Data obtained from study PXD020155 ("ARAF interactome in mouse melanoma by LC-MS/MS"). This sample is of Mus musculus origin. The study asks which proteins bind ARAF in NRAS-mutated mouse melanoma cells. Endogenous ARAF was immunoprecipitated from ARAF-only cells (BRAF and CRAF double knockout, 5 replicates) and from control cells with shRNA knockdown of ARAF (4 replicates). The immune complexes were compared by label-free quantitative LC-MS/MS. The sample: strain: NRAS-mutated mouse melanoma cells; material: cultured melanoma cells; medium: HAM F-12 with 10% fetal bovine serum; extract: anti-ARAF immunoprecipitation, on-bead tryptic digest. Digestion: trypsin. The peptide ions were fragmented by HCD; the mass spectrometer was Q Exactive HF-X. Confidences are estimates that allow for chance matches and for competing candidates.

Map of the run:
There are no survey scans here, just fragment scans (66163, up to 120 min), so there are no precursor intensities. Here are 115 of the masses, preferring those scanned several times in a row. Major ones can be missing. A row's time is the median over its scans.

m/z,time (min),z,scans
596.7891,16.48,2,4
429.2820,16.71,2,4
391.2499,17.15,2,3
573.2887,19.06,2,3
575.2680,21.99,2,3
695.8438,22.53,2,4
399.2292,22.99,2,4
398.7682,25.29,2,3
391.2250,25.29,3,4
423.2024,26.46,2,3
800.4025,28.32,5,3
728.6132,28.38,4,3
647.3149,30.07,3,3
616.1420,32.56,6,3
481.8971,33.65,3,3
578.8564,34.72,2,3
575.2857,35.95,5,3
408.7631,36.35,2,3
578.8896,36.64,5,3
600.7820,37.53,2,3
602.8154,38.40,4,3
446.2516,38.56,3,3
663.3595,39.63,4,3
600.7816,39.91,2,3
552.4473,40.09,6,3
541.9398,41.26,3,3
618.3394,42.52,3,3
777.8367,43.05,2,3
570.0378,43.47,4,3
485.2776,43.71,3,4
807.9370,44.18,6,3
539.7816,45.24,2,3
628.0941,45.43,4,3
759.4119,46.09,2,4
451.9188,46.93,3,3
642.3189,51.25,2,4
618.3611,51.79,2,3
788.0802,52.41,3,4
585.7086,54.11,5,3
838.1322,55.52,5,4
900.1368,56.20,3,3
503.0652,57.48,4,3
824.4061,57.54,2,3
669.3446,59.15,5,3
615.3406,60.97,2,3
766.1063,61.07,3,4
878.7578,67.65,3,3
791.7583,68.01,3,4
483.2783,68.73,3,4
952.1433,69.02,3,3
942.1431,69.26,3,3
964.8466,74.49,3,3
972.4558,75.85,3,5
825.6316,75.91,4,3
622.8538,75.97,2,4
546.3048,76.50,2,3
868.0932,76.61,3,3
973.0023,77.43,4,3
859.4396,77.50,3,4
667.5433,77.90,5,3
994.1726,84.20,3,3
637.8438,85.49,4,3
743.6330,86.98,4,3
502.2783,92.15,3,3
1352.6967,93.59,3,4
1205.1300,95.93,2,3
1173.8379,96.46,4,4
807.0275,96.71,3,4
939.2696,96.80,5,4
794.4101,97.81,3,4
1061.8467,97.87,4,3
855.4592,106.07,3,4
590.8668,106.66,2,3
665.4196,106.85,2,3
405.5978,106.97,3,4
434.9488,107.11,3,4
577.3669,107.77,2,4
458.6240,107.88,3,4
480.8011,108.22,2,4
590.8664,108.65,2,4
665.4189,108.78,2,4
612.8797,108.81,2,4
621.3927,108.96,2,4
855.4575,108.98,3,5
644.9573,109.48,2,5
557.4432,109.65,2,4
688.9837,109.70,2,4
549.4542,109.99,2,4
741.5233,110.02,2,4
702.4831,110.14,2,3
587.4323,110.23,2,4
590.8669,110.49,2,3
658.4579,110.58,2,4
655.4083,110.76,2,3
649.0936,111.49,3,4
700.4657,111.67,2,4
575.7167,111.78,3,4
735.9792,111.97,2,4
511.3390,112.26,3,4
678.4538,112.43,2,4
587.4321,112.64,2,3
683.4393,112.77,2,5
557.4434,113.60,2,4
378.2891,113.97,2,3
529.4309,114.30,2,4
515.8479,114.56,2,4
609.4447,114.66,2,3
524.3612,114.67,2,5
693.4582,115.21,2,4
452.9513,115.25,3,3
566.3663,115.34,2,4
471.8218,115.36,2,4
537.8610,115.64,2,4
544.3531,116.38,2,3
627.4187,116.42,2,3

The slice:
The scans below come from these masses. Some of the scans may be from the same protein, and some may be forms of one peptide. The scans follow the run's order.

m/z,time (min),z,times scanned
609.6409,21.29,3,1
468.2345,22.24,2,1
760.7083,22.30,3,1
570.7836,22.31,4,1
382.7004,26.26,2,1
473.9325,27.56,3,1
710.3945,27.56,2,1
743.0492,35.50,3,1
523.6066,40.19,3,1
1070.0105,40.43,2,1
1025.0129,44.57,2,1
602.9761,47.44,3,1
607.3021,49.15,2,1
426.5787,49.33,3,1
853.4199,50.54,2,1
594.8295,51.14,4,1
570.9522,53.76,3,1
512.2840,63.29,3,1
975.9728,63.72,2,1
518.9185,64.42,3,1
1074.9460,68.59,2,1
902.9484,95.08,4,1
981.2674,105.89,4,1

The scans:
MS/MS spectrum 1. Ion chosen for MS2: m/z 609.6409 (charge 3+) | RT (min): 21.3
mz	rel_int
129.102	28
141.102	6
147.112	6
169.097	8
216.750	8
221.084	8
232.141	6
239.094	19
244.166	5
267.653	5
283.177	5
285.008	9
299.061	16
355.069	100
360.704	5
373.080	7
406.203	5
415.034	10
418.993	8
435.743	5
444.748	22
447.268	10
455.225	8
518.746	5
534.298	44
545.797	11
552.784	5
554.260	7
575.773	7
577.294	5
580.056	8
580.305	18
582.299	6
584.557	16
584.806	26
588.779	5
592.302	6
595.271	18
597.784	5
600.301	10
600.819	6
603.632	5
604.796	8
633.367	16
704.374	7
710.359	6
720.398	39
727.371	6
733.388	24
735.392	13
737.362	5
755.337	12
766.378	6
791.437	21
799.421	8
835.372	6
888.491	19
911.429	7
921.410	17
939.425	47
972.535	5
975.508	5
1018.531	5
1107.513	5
Ions assigned: 147.112 y1 +K, 447.268 y4 +SGR, 534.298 y5 +S, 267.653 y5(2+), 633.367 y6 +V, 720.398 y7 +S, 360.704 y7(2+), 791.437 y8 +A, 888.491 y9 +P, 444.748 y9(2+), 975.508 y10 +S, 580.305 y12(2+) +SP, 735.392 y15(2+) +PRG, 799.421 y17(2+) +GA, 755.337 b9, 939.425 b11 +PS, 518.746 b12(2+) +P, 1107.513 b13 +A, 554.260 b13(2+), 597.784 b14(2+) +S, 129.102 y1-H2O, 435.743 y9-H2O(2+), 600.301 y13-NH3(2+), 835.372 b10-NH3, 921.410 b11-H2O, 588.779 b14-H2O(2+), 911.429 a11, 603.632 precursor-H2O(3+), 141.102 int. AP-CO, 169.097 int. AP, 582.299 int. PRGSPS
Putative peptide: GGDGAPRGSPSPASVSSGRK
Est. probability: 0.99

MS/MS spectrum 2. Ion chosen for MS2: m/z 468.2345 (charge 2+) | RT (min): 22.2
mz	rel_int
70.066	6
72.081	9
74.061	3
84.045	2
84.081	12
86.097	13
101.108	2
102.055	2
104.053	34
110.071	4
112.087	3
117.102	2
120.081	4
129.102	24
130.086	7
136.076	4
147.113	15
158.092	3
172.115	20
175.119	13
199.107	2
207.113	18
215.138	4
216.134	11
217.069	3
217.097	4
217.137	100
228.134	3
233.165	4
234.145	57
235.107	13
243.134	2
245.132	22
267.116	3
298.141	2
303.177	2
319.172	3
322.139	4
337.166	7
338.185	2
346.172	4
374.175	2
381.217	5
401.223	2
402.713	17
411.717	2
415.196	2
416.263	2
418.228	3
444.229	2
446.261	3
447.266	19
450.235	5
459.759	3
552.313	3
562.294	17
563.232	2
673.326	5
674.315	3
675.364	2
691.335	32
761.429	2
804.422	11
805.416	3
Ions assigned: 175.119 y1 +R, 447.266 y4 +SGK, 562.294 y5 +D, 691.335 y6 +E, 346.172 y6(2+), 804.422 y7 +I, 402.713 y7(2+), 245.132 b2 +MI, 374.175 b3 +E, 158.092 y1-NH3, 673.326 y6-H2O, 674.315 y6-NH3, 337.166 y6-H2O(2+), 217.137 a2, 215.138 int. IE-CO, 243.134 int. IE, 84.045 E-H2O immonium, 84.081 K-NH3 immonium, 86.097 L/I immonium, 101.108 K immonium, 102.055 E immonium, 104.053 M immonium, 112.087 R-NH3 immonium
Putative peptide: MIEDSGKR
Est. probability: 0.98

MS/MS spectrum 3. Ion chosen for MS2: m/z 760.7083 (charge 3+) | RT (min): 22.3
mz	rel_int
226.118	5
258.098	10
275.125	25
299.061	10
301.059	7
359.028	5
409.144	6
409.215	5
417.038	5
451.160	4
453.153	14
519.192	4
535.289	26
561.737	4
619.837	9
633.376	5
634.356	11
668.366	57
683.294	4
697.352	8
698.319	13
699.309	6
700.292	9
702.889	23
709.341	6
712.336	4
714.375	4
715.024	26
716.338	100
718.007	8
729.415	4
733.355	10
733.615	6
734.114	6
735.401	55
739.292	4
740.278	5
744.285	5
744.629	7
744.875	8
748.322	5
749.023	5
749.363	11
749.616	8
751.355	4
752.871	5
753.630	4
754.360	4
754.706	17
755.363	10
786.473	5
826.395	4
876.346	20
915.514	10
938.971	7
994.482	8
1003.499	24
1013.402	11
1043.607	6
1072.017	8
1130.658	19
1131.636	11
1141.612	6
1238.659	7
Ions assigned: 786.473 y6, 915.514 y7 +E, 1043.607 y8 +K, 1130.658 y9 +S, 634.356 y10(2+) +H, 702.889 y11(2+) +H, 938.971 y15(2+), 1003.499 y16(2+) +E, 1072.017 y17(2+) +H, 275.125 b2 +HH, 519.192 b4 +ED, 876.346 b7 +EID, 1013.402 b8 +H, 683.294 b11(2+) +HSK, 739.292 b12-NH3(2+), 994.482 b16-H2O(2+), 754.706 precursor-H2O(3+)
Putative peptide: HHEDEIDHHSKEIERLQK
Est. probability: 0.99

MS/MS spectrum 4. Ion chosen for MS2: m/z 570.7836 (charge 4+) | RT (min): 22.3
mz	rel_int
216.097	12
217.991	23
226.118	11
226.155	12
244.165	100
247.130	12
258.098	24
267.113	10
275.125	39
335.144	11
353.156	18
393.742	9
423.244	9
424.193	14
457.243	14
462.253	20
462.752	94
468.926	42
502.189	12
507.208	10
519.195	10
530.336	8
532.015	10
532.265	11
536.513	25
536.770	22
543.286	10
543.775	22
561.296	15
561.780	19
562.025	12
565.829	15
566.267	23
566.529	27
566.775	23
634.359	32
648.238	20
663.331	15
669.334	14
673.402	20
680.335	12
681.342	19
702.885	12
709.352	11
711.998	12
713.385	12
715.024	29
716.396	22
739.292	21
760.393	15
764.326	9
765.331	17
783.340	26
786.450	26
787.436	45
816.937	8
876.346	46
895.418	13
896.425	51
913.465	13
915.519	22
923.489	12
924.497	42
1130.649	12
The same neutral mass as scan 3, at another charge and at about the same time. The peaks in common include scan 3's b2, b4, b7, y7, y9, y10(2+) and y11(2+).
Ions assigned: 673.402 y5, 393.742 y6(2+) +I, 915.519 y7 +E, 1130.649 y9 +SK, 565.829 y9(2+), 634.359 y10(2+) +H, 423.244 y10(3+), 702.885 y11(2+) +H, 468.926 y11(3+), 760.393 y12(2+) +D, 816.937 y13(2+) +I, 715.024 y17(3+), 275.125 b2 +HH, 519.195 b4 +ED, 648.238 b5 +E, 876.346 b7 +ID, 507.208 b8(2+) +H, 669.334 b16(3+), 711.998 b17(3+) +Q, 247.130 a2, 566.529 precursor-NH3(4+), 566.775 precursor-NH3(4+)+i
Putative peptide: HHEDEIDHHSKEIERLQK
Est. probability: 0.99

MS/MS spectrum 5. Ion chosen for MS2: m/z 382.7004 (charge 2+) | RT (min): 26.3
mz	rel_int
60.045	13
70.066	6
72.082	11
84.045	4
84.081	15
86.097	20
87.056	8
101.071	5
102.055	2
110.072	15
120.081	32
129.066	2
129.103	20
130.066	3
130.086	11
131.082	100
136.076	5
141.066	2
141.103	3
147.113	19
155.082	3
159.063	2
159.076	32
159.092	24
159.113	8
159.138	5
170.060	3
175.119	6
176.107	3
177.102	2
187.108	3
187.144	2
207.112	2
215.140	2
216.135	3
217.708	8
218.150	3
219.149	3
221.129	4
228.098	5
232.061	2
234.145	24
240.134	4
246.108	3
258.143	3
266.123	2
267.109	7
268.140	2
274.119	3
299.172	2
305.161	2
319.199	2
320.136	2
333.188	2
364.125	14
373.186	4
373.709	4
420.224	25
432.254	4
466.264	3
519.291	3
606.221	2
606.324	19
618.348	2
Ions assigned: 147.113 y1 +K, 234.145 y2 +S, 420.224 y3 +W, 519.291 y4 +V, 606.324 y5 +S, 159.076 b2 +SA, 246.108 b3 +S, 129.103 y1-H2O, 130.086 y1-NH3, 216.135 y2-H2O, 141.066 b2-H2O, 228.098 b3-H2O, 60.045 a1, 131.082 a2, 159.113 int. SV-CO, 187.108 int. SV, 240.134 int. ASV-H2O, 258.143 int. ASV, 274.119 int. WS, 373.186 int. SVW, 72.082 V immonium, 84.081 K-NH3 immonium, 159.092 W immonium
Putative peptide: SASVWSK
Est. probability: 0.99

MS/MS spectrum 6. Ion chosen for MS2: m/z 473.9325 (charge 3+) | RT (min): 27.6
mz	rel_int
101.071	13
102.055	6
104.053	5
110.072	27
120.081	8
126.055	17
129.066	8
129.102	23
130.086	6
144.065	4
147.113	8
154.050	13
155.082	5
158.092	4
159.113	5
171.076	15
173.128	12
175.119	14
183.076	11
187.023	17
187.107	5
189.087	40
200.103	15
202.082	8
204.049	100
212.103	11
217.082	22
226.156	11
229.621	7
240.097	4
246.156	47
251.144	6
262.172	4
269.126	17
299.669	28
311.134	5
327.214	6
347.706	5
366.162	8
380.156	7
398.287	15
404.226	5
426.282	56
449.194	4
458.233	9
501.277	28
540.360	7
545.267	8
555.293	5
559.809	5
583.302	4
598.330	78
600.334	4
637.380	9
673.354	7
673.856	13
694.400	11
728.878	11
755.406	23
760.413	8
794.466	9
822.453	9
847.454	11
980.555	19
Ions assigned: 175.119 y1 +R, 246.156 y2 +A, 404.226 y4 +SA, 501.277 y5 +P, 251.144 y5(2+), 598.330 y6 +P, 299.669 y6(2+), 327.214 b3 +RVA, 426.282 b4 +V, 262.172 b5(2+) +P, 637.380 b6 +N, 694.400 b7 +G, 347.706 b7(2+), 822.453 b8 +Q, 158.092 y1-NH3, 120.081 b2-NH3(2+), 398.287 a4, 794.466 a8, 269.126 int. PNG, 101.071 Q immonium
Putative peptide: RVAVPNGQPPSAAR
Est. probability: 0.99

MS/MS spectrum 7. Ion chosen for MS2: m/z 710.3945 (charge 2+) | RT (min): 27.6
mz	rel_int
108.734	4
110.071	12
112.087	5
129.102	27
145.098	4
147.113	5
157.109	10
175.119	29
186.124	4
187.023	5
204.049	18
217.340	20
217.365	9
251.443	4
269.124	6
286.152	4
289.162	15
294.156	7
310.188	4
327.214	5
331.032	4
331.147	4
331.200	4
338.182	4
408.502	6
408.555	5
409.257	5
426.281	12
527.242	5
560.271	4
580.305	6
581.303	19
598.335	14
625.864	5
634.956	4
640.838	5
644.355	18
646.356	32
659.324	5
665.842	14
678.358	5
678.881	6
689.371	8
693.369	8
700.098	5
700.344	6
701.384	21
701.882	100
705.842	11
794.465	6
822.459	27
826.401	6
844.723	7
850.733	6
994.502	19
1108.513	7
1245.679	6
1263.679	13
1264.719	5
Same neutral mass as scan 6, at another charge and at about the same time. Shared peaks include that scan's b3, b4, b8, y1 and y6.
Ions assigned: 175.119 y1 +R, 598.335 y6, 994.502 y10, 1263.679 y13 +VAV, 327.214 b3 +RVA, 426.281 b4 +V, 822.459 b8, 1245.679 b13, 157.109 y1-H2O, 581.303 y6-NH3, 310.188 b3-NH3, 409.257 b4-NH3, 794.465 a8, 701.384 precursor-H2O(2+), 701.882 precursor-NH3(2+), 269.124 int. PNG, 112.087 R-NH3 immonium
Putative peptide: RVAVPNGQPPSAAR
Est. probability: 0.90

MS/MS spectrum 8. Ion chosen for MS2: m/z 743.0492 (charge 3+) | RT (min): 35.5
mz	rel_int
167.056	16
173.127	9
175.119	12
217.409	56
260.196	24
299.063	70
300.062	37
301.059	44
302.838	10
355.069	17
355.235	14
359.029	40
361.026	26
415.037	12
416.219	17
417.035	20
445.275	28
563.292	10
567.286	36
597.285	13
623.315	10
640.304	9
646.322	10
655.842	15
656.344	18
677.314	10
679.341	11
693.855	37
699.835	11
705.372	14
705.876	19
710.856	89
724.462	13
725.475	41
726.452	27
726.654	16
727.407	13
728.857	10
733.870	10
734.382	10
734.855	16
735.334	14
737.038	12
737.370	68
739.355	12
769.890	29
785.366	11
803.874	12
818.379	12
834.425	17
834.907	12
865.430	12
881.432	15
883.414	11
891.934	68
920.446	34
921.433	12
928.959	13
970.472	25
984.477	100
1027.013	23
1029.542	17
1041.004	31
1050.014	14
Ions assigned: 260.196 y2 +LK, 445.275 y4 +GQ, 818.379 y7 +EED, 865.430 y15(2+), 655.842 b11(2+), 705.372 b12(2+) +V, 769.890 b13(2+) +E, 834.425 b14(2+) +E, 891.934 b15(2+) +D, 920.446 b16(2+) +G, 984.477 b17(2+) +Q, 1041.004 b18(2+) +L, 921.433 y16-NH3(2+), 970.472 y17-H2O(2+), 1027.013 y18-H2O(2+), 883.414 b15-NH3(2+), 737.038 precursor-H2O(3+), 737.370 precursor-NH3(3+), 656.344 b11(2+)+i, 705.876 b12(2+)+i
Putative peptide: RIVENGQERVEVEEDGQLK
Est. probability: 0.99

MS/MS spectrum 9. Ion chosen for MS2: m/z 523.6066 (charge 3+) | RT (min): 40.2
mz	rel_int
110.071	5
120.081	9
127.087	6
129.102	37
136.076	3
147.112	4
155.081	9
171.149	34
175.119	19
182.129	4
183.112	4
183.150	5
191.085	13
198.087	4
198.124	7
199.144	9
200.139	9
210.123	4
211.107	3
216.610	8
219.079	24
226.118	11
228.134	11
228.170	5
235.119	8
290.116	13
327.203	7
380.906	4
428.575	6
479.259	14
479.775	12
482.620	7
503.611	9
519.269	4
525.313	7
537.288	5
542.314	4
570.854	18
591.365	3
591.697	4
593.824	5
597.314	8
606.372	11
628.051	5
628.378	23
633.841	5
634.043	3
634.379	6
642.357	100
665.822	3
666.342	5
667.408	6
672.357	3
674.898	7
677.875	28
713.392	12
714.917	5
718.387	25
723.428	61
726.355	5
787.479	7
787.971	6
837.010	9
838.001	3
Ions assigned: none made
Putative peptide: none found

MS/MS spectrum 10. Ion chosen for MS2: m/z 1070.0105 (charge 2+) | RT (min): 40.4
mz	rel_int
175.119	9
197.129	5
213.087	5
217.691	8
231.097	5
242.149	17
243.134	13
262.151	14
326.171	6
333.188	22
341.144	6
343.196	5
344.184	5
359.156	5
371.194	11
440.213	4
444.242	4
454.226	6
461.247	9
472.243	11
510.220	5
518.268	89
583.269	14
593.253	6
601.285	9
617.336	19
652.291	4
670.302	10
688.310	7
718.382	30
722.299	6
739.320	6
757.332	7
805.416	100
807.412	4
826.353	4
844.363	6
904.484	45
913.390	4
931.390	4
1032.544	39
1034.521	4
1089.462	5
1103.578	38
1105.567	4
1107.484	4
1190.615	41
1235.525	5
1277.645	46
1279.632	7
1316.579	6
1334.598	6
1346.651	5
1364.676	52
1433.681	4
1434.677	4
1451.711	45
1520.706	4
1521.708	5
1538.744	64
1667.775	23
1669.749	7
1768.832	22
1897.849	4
Ions assigned: 175.119 y1 +R, 262.151 y2 +S, 333.188 y3 +A, 461.247 y4 +Q, 518.268 y5 +G, 617.336 y6 +V, 718.382 y7 +T, 805.416 y8 +S, 904.484 y9 +V, 1032.544 y10 +Q, 1103.578 y11 +A, 1190.615 y12 +S, 1277.645 y13 +S, 1364.676 y14 +S, 1451.711 y15 +S, 1538.744 y16 +S, 1667.775 y17 +E, 1768.832 y18 +T, 242.149 b3 +GAL, 371.194 b4 +E, 472.243 b5 +T, 601.285 b6 +E, 688.310 b7 +S, 1107.484 b12, 1235.525 b13 +Q, 1334.598 b14 +V, 1346.651 y14-H2O, 1433.681 y15-H2O, 1434.677 y15-NH3, 1521.708 y16-NH3, 454.226 b5-H2O, 583.269 b6-H2O, 670.302 b7-H2O, 757.332 b8-H2O, 844.363 b9-H2O, 931.390 b10-H2O, 1089.462 b12-H2O, 343.196 a4, 444.242 a5, 213.087 int. ET-H2O, 231.097 int. ET, 243.134 int. LE, 326.171 int. LET-H2O, 344.184 int. LET
Putative peptide: GALETESSSSSAQVSTVGQASR
Est. probability: 0.99

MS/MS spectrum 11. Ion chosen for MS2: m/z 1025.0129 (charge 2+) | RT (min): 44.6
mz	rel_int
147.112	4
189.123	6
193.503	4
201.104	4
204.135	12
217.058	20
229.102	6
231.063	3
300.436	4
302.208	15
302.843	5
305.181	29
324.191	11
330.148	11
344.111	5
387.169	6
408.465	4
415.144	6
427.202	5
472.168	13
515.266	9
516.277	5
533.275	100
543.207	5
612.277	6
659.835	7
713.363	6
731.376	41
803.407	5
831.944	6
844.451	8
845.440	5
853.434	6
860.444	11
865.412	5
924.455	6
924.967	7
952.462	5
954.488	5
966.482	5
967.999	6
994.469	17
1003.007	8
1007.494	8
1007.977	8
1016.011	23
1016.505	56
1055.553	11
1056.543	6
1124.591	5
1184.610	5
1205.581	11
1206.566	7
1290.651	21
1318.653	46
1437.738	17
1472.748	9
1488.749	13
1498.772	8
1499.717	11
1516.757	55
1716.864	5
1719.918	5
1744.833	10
Ions assigned: 147.112 y1 +K, 204.135 y2 +G, 305.181 y3 +T, 533.275 y5 +PM, 731.376 y7 +PT, 844.451 y8 +L, 1055.553 y10 +PN, 1184.610 y11 +E, 1437.738 y13 +PR, 831.944 y16(2+) +GPA, 1719.918 y17 +G, 860.444 y17(2+), 967.999 y19(2+) +SQ, 387.169 b4, 612.277 b7 +GPA, 865.412 b9 +PR, 994.469 b10 +E, 1205.581 b12 +PN, 1318.653 b13 +L, 659.835 b13(2+), 1516.757 b15 +PT, 1744.833 b17 +PM, 515.266 y5-H2O, 713.363 y7-H2O, 1499.717 b15-NH3, 966.482 a10, 1290.651 a13, 1488.749 a15, 1016.011 precursor-H2O(2+), 1016.505 precursor-NH3(2+), 201.104 int. PM-CO, 229.102 int. PM, 330.148 int. TPM, 427.202 int. PTPM
Putative peptide: NSQGGPAPREPNLPTPMTGK
Est. probability: 0.99

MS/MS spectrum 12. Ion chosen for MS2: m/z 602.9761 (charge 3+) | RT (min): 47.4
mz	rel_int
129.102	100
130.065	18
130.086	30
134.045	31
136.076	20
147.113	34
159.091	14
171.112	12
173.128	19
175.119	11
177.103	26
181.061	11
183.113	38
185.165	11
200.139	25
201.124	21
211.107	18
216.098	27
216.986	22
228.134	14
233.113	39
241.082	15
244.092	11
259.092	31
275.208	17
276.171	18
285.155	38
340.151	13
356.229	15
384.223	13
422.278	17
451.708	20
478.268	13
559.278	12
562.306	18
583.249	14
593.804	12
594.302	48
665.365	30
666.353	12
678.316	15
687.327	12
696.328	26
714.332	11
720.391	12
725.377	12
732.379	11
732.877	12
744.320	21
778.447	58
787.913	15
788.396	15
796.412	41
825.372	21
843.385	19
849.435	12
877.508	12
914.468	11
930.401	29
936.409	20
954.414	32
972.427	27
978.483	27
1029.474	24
Ions assigned: none made
Putative peptide: no peptide assigned

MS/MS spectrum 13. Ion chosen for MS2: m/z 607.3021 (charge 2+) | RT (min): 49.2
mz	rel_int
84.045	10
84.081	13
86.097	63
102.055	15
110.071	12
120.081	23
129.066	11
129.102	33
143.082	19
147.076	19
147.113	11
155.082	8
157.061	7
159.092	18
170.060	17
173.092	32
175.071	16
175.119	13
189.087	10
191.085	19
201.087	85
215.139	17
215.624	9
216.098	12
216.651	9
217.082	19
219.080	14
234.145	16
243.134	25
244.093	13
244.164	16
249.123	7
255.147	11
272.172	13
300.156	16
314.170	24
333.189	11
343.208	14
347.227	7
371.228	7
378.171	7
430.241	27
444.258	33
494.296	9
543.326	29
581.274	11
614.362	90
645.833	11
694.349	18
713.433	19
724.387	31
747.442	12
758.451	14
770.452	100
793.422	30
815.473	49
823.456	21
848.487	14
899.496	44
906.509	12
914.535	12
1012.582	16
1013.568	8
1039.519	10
Ions assigned: 147.113 y1 +K, 234.145 y2 +S, 347.227 y3 +I, 494.296 y4 +F, 724.387 y6 +TE, 823.456 y7 +V, 1039.519 y9 +SE, 175.071 b2 +SS, 129.102 y1-H2O, 157.061 b2-H2O, 244.093 b3-H2O, 147.076 a2, 84.045 E-H2O immonium, 84.081 K-NH3 immonium, 86.097 L/I immonium, 102.055 E immonium, 120.081 F immonium
Putative peptide: SSSEVTEFISK
Est. probability: 0.99
Likely also present: SQIHDIVLVGGSTRIPK, charge 3, m/z 607.35; its peaks: 216.098 b2, 244.164 y2, 694.349 b6, 758.451 y7, 793.422 b7, 815.473 y8, 906.509 b8, 914.535 y9

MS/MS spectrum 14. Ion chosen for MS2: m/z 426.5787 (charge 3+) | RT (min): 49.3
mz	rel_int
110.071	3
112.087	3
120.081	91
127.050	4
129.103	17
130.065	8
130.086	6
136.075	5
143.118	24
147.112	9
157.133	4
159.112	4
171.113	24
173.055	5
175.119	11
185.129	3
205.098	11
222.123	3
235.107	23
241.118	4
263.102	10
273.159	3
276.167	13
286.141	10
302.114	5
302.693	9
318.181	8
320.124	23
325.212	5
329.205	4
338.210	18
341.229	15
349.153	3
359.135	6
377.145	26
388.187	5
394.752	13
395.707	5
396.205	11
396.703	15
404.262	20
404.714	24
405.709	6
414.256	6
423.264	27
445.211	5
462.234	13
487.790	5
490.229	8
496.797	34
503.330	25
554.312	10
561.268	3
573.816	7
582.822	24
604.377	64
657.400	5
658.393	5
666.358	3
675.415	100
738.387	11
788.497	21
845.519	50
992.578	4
Ions assigned: 175.119 y1 +R, 276.167 y2 +T, 404.262 y3 +K, 503.330 y4 +V, 604.377 y5 +T, 302.693 y5(2+), 675.415 y6 +A, 338.210 y6(2+), 788.497 y7 +L, 394.752 y7(2+), 845.519 y8 +G, 423.264 y8(2+), 496.797 y9(2+) +F, 554.312 y10(2+) +D, 582.822 y11(2+) +G, 171.113 b2 +IG, 286.141 b3 +D, 490.229 b5 +FG, 657.400 y6-H2O, 658.393 y6-NH3, 329.205 y6-H2O(2+), 414.256 y8-H2O(2+), 487.790 y9-H2O(2+), 573.816 y11-H2O(2+), 143.118 a2, 462.234 a5, 157.133 int. LA-CO, 173.055 int. GD, 185.129 int. LA, 205.098 int. FG, 235.107 int. DF-CO, 263.102 int. DF, 318.181 int. FGL, 320.124 int. GDF, 377.145 int. GDFG, 112.087 R-NH3 immonium, 120.081 F immonium
Putative peptide: IGDFGLATVKTR
Est. probability: 0.99

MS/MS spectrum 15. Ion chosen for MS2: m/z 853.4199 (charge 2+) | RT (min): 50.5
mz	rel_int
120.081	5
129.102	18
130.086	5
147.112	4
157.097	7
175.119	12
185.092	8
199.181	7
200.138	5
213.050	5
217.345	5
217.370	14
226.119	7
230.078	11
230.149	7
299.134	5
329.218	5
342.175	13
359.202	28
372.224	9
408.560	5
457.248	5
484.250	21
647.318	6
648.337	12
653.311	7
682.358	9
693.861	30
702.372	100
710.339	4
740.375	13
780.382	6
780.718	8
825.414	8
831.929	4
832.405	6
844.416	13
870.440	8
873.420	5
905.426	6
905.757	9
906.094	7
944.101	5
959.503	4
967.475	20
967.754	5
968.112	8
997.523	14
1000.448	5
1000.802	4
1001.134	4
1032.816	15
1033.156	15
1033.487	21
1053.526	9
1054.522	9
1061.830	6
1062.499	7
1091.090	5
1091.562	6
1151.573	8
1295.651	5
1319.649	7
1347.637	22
Ions assigned: 175.119 y1 +R, 359.202 y3 +PS, 1053.526 y11, 702.372 y14(2+) +PPR, 653.311 b5, 710.339 b6 +G, 1347.637 b13, 342.175 y3-NH3, 693.861 y14-NH3(2+), 1319.649 a13, 844.416 precursor-H2O(2+), 1054.522 y11+i
Putative peptide: [+42.0106]-MEPPRGPPVSGAEPSR
Est. probability: 0.90

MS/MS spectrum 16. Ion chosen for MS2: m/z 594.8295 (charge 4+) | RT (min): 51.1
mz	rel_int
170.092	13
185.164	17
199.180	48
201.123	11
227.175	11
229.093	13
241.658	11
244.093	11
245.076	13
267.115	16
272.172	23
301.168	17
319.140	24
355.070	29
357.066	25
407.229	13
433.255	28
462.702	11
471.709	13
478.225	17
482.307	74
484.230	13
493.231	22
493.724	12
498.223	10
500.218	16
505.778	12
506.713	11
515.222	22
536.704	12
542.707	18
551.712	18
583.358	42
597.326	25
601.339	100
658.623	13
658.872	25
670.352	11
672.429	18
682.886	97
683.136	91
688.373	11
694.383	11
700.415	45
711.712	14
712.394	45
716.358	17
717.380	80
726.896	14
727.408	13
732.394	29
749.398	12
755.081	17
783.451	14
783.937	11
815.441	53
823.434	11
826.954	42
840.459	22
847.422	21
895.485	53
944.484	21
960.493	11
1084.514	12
Ions assigned: 272.172 y2 +PR, 505.778 y9(2+), 670.352 y12(2+) +SLE, 726.896 y13(2+) +L, 783.451 y14(2+) +L, 826.954 y15(2+) +S, 895.485 y16(2+) +H, 597.326 y16(3+), 688.373 y19(3+) +SSV, 717.380 y20(3+) +S, 755.081 y21(3+) +L, 227.175 b2 +LL, 199.180 a2
Putative peptide: LLSSSVHSLLSLEERNKGPGPR
Est. probability: 0.90

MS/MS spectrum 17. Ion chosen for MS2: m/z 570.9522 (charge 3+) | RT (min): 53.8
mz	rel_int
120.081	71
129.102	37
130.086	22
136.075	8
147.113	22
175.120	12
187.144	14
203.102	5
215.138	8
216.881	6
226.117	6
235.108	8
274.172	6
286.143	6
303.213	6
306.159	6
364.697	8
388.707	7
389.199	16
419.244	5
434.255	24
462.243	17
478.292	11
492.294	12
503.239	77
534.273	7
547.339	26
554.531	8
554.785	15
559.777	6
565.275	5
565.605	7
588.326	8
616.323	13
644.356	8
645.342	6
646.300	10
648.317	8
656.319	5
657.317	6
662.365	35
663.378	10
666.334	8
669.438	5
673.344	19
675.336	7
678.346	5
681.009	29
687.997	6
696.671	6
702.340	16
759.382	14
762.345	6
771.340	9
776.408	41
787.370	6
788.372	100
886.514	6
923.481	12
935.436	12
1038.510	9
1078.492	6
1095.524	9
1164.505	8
Ions assigned: 147.113 y1 +K, 303.213 y2 +R, 434.255 y3 +M, 547.339 y4 +I, 274.172 y4(2+), 662.365 y5 +D, 776.408 y6 +N, 388.707 y6(2+), 923.481 y7 +F, 462.243 y7(2+), 1038.510 y8 +D, 1095.524 y9 +G, 389.199 b3 +RTM, 503.239 b4 +N, 616.323 b5 +L, 673.344 b6 +G, 788.372 b7 +D, 935.436 b8 +F, 1164.505 b10 +ND, 129.102 y1-H2O, 130.086 y1-NH3, 644.356 y5-H2O, 645.342 y5-NH3, 759.382 y6-NH3, 1078.492 y9-NH3, 656.319 b6-NH3, 771.340 b7-NH3, 588.326 a5, 565.275 precursor-NH3(3+), 120.081 F immonium, 565.605 precursor-NH3(3+)+i
Putative peptide: RTMNLGDFNDIMRK
Est. probability: 0.99

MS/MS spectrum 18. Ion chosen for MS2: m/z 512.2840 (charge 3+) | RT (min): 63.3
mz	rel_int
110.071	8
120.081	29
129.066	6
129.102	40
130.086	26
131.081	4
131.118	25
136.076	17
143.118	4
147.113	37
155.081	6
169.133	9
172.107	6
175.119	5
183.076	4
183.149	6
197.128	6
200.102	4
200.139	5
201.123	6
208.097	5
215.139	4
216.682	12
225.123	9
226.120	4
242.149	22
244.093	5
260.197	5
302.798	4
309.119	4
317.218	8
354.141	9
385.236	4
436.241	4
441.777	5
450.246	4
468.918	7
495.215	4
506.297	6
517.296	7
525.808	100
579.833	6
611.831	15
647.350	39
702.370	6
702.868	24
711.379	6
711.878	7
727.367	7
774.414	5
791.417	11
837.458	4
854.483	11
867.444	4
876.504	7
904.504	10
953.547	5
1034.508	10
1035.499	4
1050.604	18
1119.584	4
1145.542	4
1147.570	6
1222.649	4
Ions assigned: 147.113 y1 +K, 260.197 y2 +I, 317.218 y3 +G, 854.483 y7, 953.547 y8 +V, 1050.604 y9 +P, 525.808 y9(2+), 1222.649 y11 +GD, 611.831 y11(2+), 647.350 y12(2+) +A, 711.379 y13(2+) +Q, 242.149 b2 +IQ, 129.102 y1-H2O, 130.086 y1-NH3, 837.458 y7-NH3, 517.296 y9-NH3(2+), 702.370 y13-H2O(2+), 702.868 y13-NH3(2+), 225.123 b2-NH3, 129.066 int. AG, 169.133 int. PV-CO, 172.107 int. QA-CO, 197.128 int. PV, 200.102 int. QA, 244.093 int. AGD, 120.081 F immonium, 136.076 Y immonium, 711.878 y13(2+)+i
Putative peptide: IQAGDPVARYFGIK
Est. probability: 0.99

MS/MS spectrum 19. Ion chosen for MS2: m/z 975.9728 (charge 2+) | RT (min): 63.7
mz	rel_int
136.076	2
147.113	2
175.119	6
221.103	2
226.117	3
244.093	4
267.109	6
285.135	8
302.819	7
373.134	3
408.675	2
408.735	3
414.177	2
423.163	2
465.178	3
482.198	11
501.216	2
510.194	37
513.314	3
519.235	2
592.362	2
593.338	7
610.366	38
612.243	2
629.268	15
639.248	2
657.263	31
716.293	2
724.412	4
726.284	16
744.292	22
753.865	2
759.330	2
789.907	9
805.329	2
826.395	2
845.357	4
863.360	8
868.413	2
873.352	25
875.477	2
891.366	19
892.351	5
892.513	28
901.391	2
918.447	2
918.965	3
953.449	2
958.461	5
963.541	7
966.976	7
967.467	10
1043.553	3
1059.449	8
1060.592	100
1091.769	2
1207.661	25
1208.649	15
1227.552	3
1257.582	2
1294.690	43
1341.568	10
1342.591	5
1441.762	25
Ions assigned: 175.119 y1 +R, 513.314 y4 +PLQ, 610.366 y5 +P, 724.412 y6 +N, 892.513 y8 +PA, 963.541 y9 +A, 1060.592 y10 +P, 1207.661 y11 +F, 1294.690 y12 +S, 1441.762 y13 +F, 789.907 y14(2+) +H, 918.447 y16(2+) +QE, 244.093 b2 +DQ, 373.134 b3 +E, 510.194 b4 +H, 657.263 b5 +F, 744.292 b6 +S, 891.366 b7 +F, 1059.449 b9 +PA, 1227.552 b11 +PA, 1341.568 b12 +N, 593.338 y5-NH3, 875.477 y8-NH3, 1043.553 y10-NH3, 639.248 b5-H2O, 726.284 b6-H2O, 873.352 b7-H2O, 759.330 b14-H2O(2+), 482.198 a4, 629.268 a5, 966.976 precursor-H2O(2+), 967.467 precursor-NH3(2+), 267.109 int. EH, 285.135 int. HF, 414.177 int. EHF, 519.235 int. HFSF
Putative peptide: DQEHFSFPAPANPPLQR
Est. probability: 0.99

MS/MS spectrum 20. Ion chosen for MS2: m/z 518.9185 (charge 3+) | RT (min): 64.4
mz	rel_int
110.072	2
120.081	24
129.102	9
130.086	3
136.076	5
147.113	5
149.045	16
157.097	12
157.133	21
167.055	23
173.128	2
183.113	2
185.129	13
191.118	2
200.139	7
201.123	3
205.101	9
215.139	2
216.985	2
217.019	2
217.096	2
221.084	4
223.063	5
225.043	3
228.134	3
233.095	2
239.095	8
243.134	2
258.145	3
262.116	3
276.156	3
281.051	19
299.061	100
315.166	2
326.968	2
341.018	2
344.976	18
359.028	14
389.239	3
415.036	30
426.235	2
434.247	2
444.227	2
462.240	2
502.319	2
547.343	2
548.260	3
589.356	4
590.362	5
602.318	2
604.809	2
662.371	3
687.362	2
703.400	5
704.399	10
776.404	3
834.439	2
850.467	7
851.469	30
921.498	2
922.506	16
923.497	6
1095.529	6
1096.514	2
Relative to scan 17, the neutral mass is about 156.10 Da lighter. Recurring here: scan 17's y1, y3, y4, y5, y6, y7(2+) and y9. Moved by the same mass: scan 17's b3 to 233.095 (b2 here).
Ions assigned: 147.113 y1 +K, 434.247 y3 +MR, 547.343 y4 +I, 662.371 y5 +D, 776.404 y6 +N, 462.240 y7(2+) +F, 1095.529 y9 +GD, 548.260 y9(2+), 604.809 y10(2+) +L, 233.095 b2 +TM, 129.102 y1-H2O, 130.086 y1-NH3, 205.101 a2, 120.081 F immonium
Putative peptide: TMNLGDFNDIMRK
Est. probability: 0.90
Likely also present: LAFNSLLEK, charge 2, m/z 517.80; its peaks: 185.129 b2, 276.156 y2, 389.239 y3, 589.356 y5, 703.400 y6, 850.467 y7, 921.498 y8

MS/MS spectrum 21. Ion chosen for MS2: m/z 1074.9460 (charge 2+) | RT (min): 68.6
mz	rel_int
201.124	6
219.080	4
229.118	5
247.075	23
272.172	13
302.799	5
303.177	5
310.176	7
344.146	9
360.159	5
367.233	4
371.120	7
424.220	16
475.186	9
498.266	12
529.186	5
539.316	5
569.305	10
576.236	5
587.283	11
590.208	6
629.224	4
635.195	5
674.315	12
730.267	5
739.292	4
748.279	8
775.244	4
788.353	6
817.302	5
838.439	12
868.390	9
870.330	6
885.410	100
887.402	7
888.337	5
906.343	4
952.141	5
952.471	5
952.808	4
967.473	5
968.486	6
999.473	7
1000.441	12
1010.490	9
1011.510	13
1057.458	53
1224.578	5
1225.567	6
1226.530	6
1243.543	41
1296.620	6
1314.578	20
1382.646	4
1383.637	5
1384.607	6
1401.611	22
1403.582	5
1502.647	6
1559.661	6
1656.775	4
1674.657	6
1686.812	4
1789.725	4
Ions assigned: 310.176 y2 +YK, 424.220 y3 +N, 587.283 y4 +Y, 674.315 y5 +S, 788.353 y6 +N, 885.410 y7 +P, 1000.441 y8 +D, 1057.458 y9 +G, 1243.543 y10 +W, 1314.578 y11 +A, 1401.611 y12 +S, 1502.647 y13 +T, 1559.661 y14 +G, 1789.725 y16 +DD, 247.075 b2 +MD, 360.159 b3 +I, 475.186 b4 +D, 590.208 b5 +D, 748.279 b7 +GT, 906.343 b9 +SA, 868.390 y7-NH3, 629.224 b6-H2O, 730.267 b7-H2O, 817.302 b8-H2O, 888.337 b9-H2O, 219.080 a2, 201.124 int. DI-CO, 229.118 int. DI, 344.146 int. DID
Putative peptide: MDIDDGTSAWGDPNSYNYK
Est. probability: 0.99

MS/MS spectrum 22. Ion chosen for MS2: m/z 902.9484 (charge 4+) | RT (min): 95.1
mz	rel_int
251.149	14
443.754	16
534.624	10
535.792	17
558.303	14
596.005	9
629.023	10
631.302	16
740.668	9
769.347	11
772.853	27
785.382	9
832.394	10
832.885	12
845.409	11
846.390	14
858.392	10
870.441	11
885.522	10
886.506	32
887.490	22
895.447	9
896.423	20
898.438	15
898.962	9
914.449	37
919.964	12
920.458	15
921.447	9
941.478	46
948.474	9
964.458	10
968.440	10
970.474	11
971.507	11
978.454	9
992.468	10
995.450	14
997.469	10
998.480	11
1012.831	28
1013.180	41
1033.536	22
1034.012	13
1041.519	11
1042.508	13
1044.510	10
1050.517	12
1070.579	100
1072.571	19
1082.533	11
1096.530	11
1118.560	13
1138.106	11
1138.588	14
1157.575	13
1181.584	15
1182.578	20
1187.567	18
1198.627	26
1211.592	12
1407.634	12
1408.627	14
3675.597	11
Ions assigned: 886.506 y8, 443.754 y8(2+), 1070.579 y10 +PS, 535.792 y10(2+), 1198.627 y12 +GA, 919.964 y19(2+), 914.449 b9, 1181.584 b12 +PLG, 896.423 b9-H2O, 898.438 precursor-H2O(4+), 631.302 int. PLGYAE, 920.458 y19(2+)+i, 1182.578 b12+i
Putative peptide: EGSLGDELLPLGYAEPEPQEGASAGAPSPTLELASR
Est. probability: 0.60

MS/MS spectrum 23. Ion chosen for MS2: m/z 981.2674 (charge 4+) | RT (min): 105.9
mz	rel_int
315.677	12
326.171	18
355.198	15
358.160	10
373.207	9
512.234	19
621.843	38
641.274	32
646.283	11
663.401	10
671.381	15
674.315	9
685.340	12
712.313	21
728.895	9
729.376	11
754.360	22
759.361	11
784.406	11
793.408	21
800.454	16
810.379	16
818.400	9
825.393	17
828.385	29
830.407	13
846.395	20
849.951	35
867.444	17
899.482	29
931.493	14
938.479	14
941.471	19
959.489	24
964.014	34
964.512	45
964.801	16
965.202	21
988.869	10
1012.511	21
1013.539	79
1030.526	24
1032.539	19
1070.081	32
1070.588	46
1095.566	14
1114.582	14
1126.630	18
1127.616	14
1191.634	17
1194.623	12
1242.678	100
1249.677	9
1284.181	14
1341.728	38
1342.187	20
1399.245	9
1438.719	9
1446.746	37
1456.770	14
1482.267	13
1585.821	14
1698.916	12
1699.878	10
Ions assigned: 663.401 y5, 800.454 y6 +H, 931.493 y7 +M, 1032.539 y8 +T, 1242.678 y10 +PL, 621.843 y10(2+), 1341.728 y11 +V, 671.381 y11(2+), 1456.770 y12 +D, 728.895 y12(2+), 1585.821 y13 +E, 793.408 y13(2+), 1698.916 y14 +L, 849.951 y14(2+), 899.482 y15(2+) +V, 964.014 y16(2+) +E, 1013.539 y17(2+) +V, 1070.081 y18(2+) +I, 1126.630 y19(2+) +L, 1284.181 y22(2+) +GEE, 1446.746 y25(2+) +PLD, 1482.267 y26(2+) +A, 373.207 b4, 674.315 b6 +WD, 846.395 b8 +TA, 959.489 b9 +I, 1030.526 b10 +A, 1127.616 y9-H2O, 784.406 y13-H2O(2+), 355.198 b4-H2O, 828.385 b8-H2O, 941.471 b9-H2O, 1012.511 b10-H2O, 818.400 a8, 326.171 int. PLD, 358.160 int. LED, 512.234 int. PLDGE, 641.274 int. PLDGEE, 964.512 y16(2+)+i, 1070.588 y18(2+)+i
Putative peptide: TVTAWDTAIAPLDGEELIVEVLEDVPLTMHNFVRK
Est. probability: 0.99

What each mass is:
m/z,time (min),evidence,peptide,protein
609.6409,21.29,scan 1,GGDGAPRGSPSPASVSSGRK,Araf
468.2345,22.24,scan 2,MIEDSGKR,Dtna
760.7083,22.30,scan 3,HHEDEIDHHSKEIERLQK,Atp5if1
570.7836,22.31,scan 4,HHEDEIDHHSKEIERLQK,Atp5if1
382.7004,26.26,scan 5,SASVWSK,Tnrc6b
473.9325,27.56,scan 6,RVAVPNGQPPSAAR,Tnrc6b
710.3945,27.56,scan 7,RVAVPNGQPPSAAR,Tnrc6b
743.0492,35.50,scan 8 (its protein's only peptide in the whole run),RIVENGQERVEVEEDGQLK,Dnajb6 (rests on one peptide)
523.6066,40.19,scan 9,unknown,-
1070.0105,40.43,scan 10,GALETESSSSSAQVSTVGQASR,Tnrc6b
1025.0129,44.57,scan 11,NSQGGPAPREPNLPTPMTGK,Tnrc6b
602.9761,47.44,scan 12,unknown,-
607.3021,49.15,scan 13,SSSEVTEFISK,Zcchc14
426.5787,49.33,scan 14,IGDFGLATVKTR,Araf
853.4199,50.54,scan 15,[+42.0106]-MEPPRGPPVSGAEPSR,Araf
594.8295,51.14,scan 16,LLSSSVHSLLSLEERNKGPGPR,Zcchc14
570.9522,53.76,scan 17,RTMNLGDFNDIMRK,Tnrc6b
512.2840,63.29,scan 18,IQAGDPVARYFGIK,Polr2e
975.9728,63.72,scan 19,DQEHFSFPAPANPPLQR,Araf
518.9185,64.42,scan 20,TMNLGDFNDIMRK,Tnrc6b
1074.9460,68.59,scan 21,MDIDDGTSAWGDPNSYNYK,Tnrc6b
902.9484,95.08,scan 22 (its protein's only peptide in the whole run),EGSLGDELLPLGYAEPEPQEGASAGAPSPTLELASR (uncertain),"Kctd12, if the peptide is right (rests on one peptide)"
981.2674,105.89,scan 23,TVTAWDTAIAPLDGEELIVEVLEDVPLTMHNFVRK,Araf

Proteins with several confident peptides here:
- Scans 1, 14, 15, 19 and 23: 5 peptides of Serine/threonine-protein kinase A-Raf (Araf, P04627). These scans cover residues 1-16, 70-104, 193-209, 247-266 and 443-454 of its 604 residues.
- Scans 5, 6, 7, 10, 11, 17, 20 and 21: 7 peptides of Trinucleotide repeat-containing gene 6B protein (Tnrc6b, Q8BKI2). These scans cover residues 108-121, 360-381, 921-939, 947-973 and 1130-1143 of its 1810 residues.
- Scans 13 and 16: 2 peptides of Zinc finger CCHC domain-containing protein 14 (Zcchc14, Q8VIG0). These scans cover residues 139-149 and 532-553 of its 956 residues.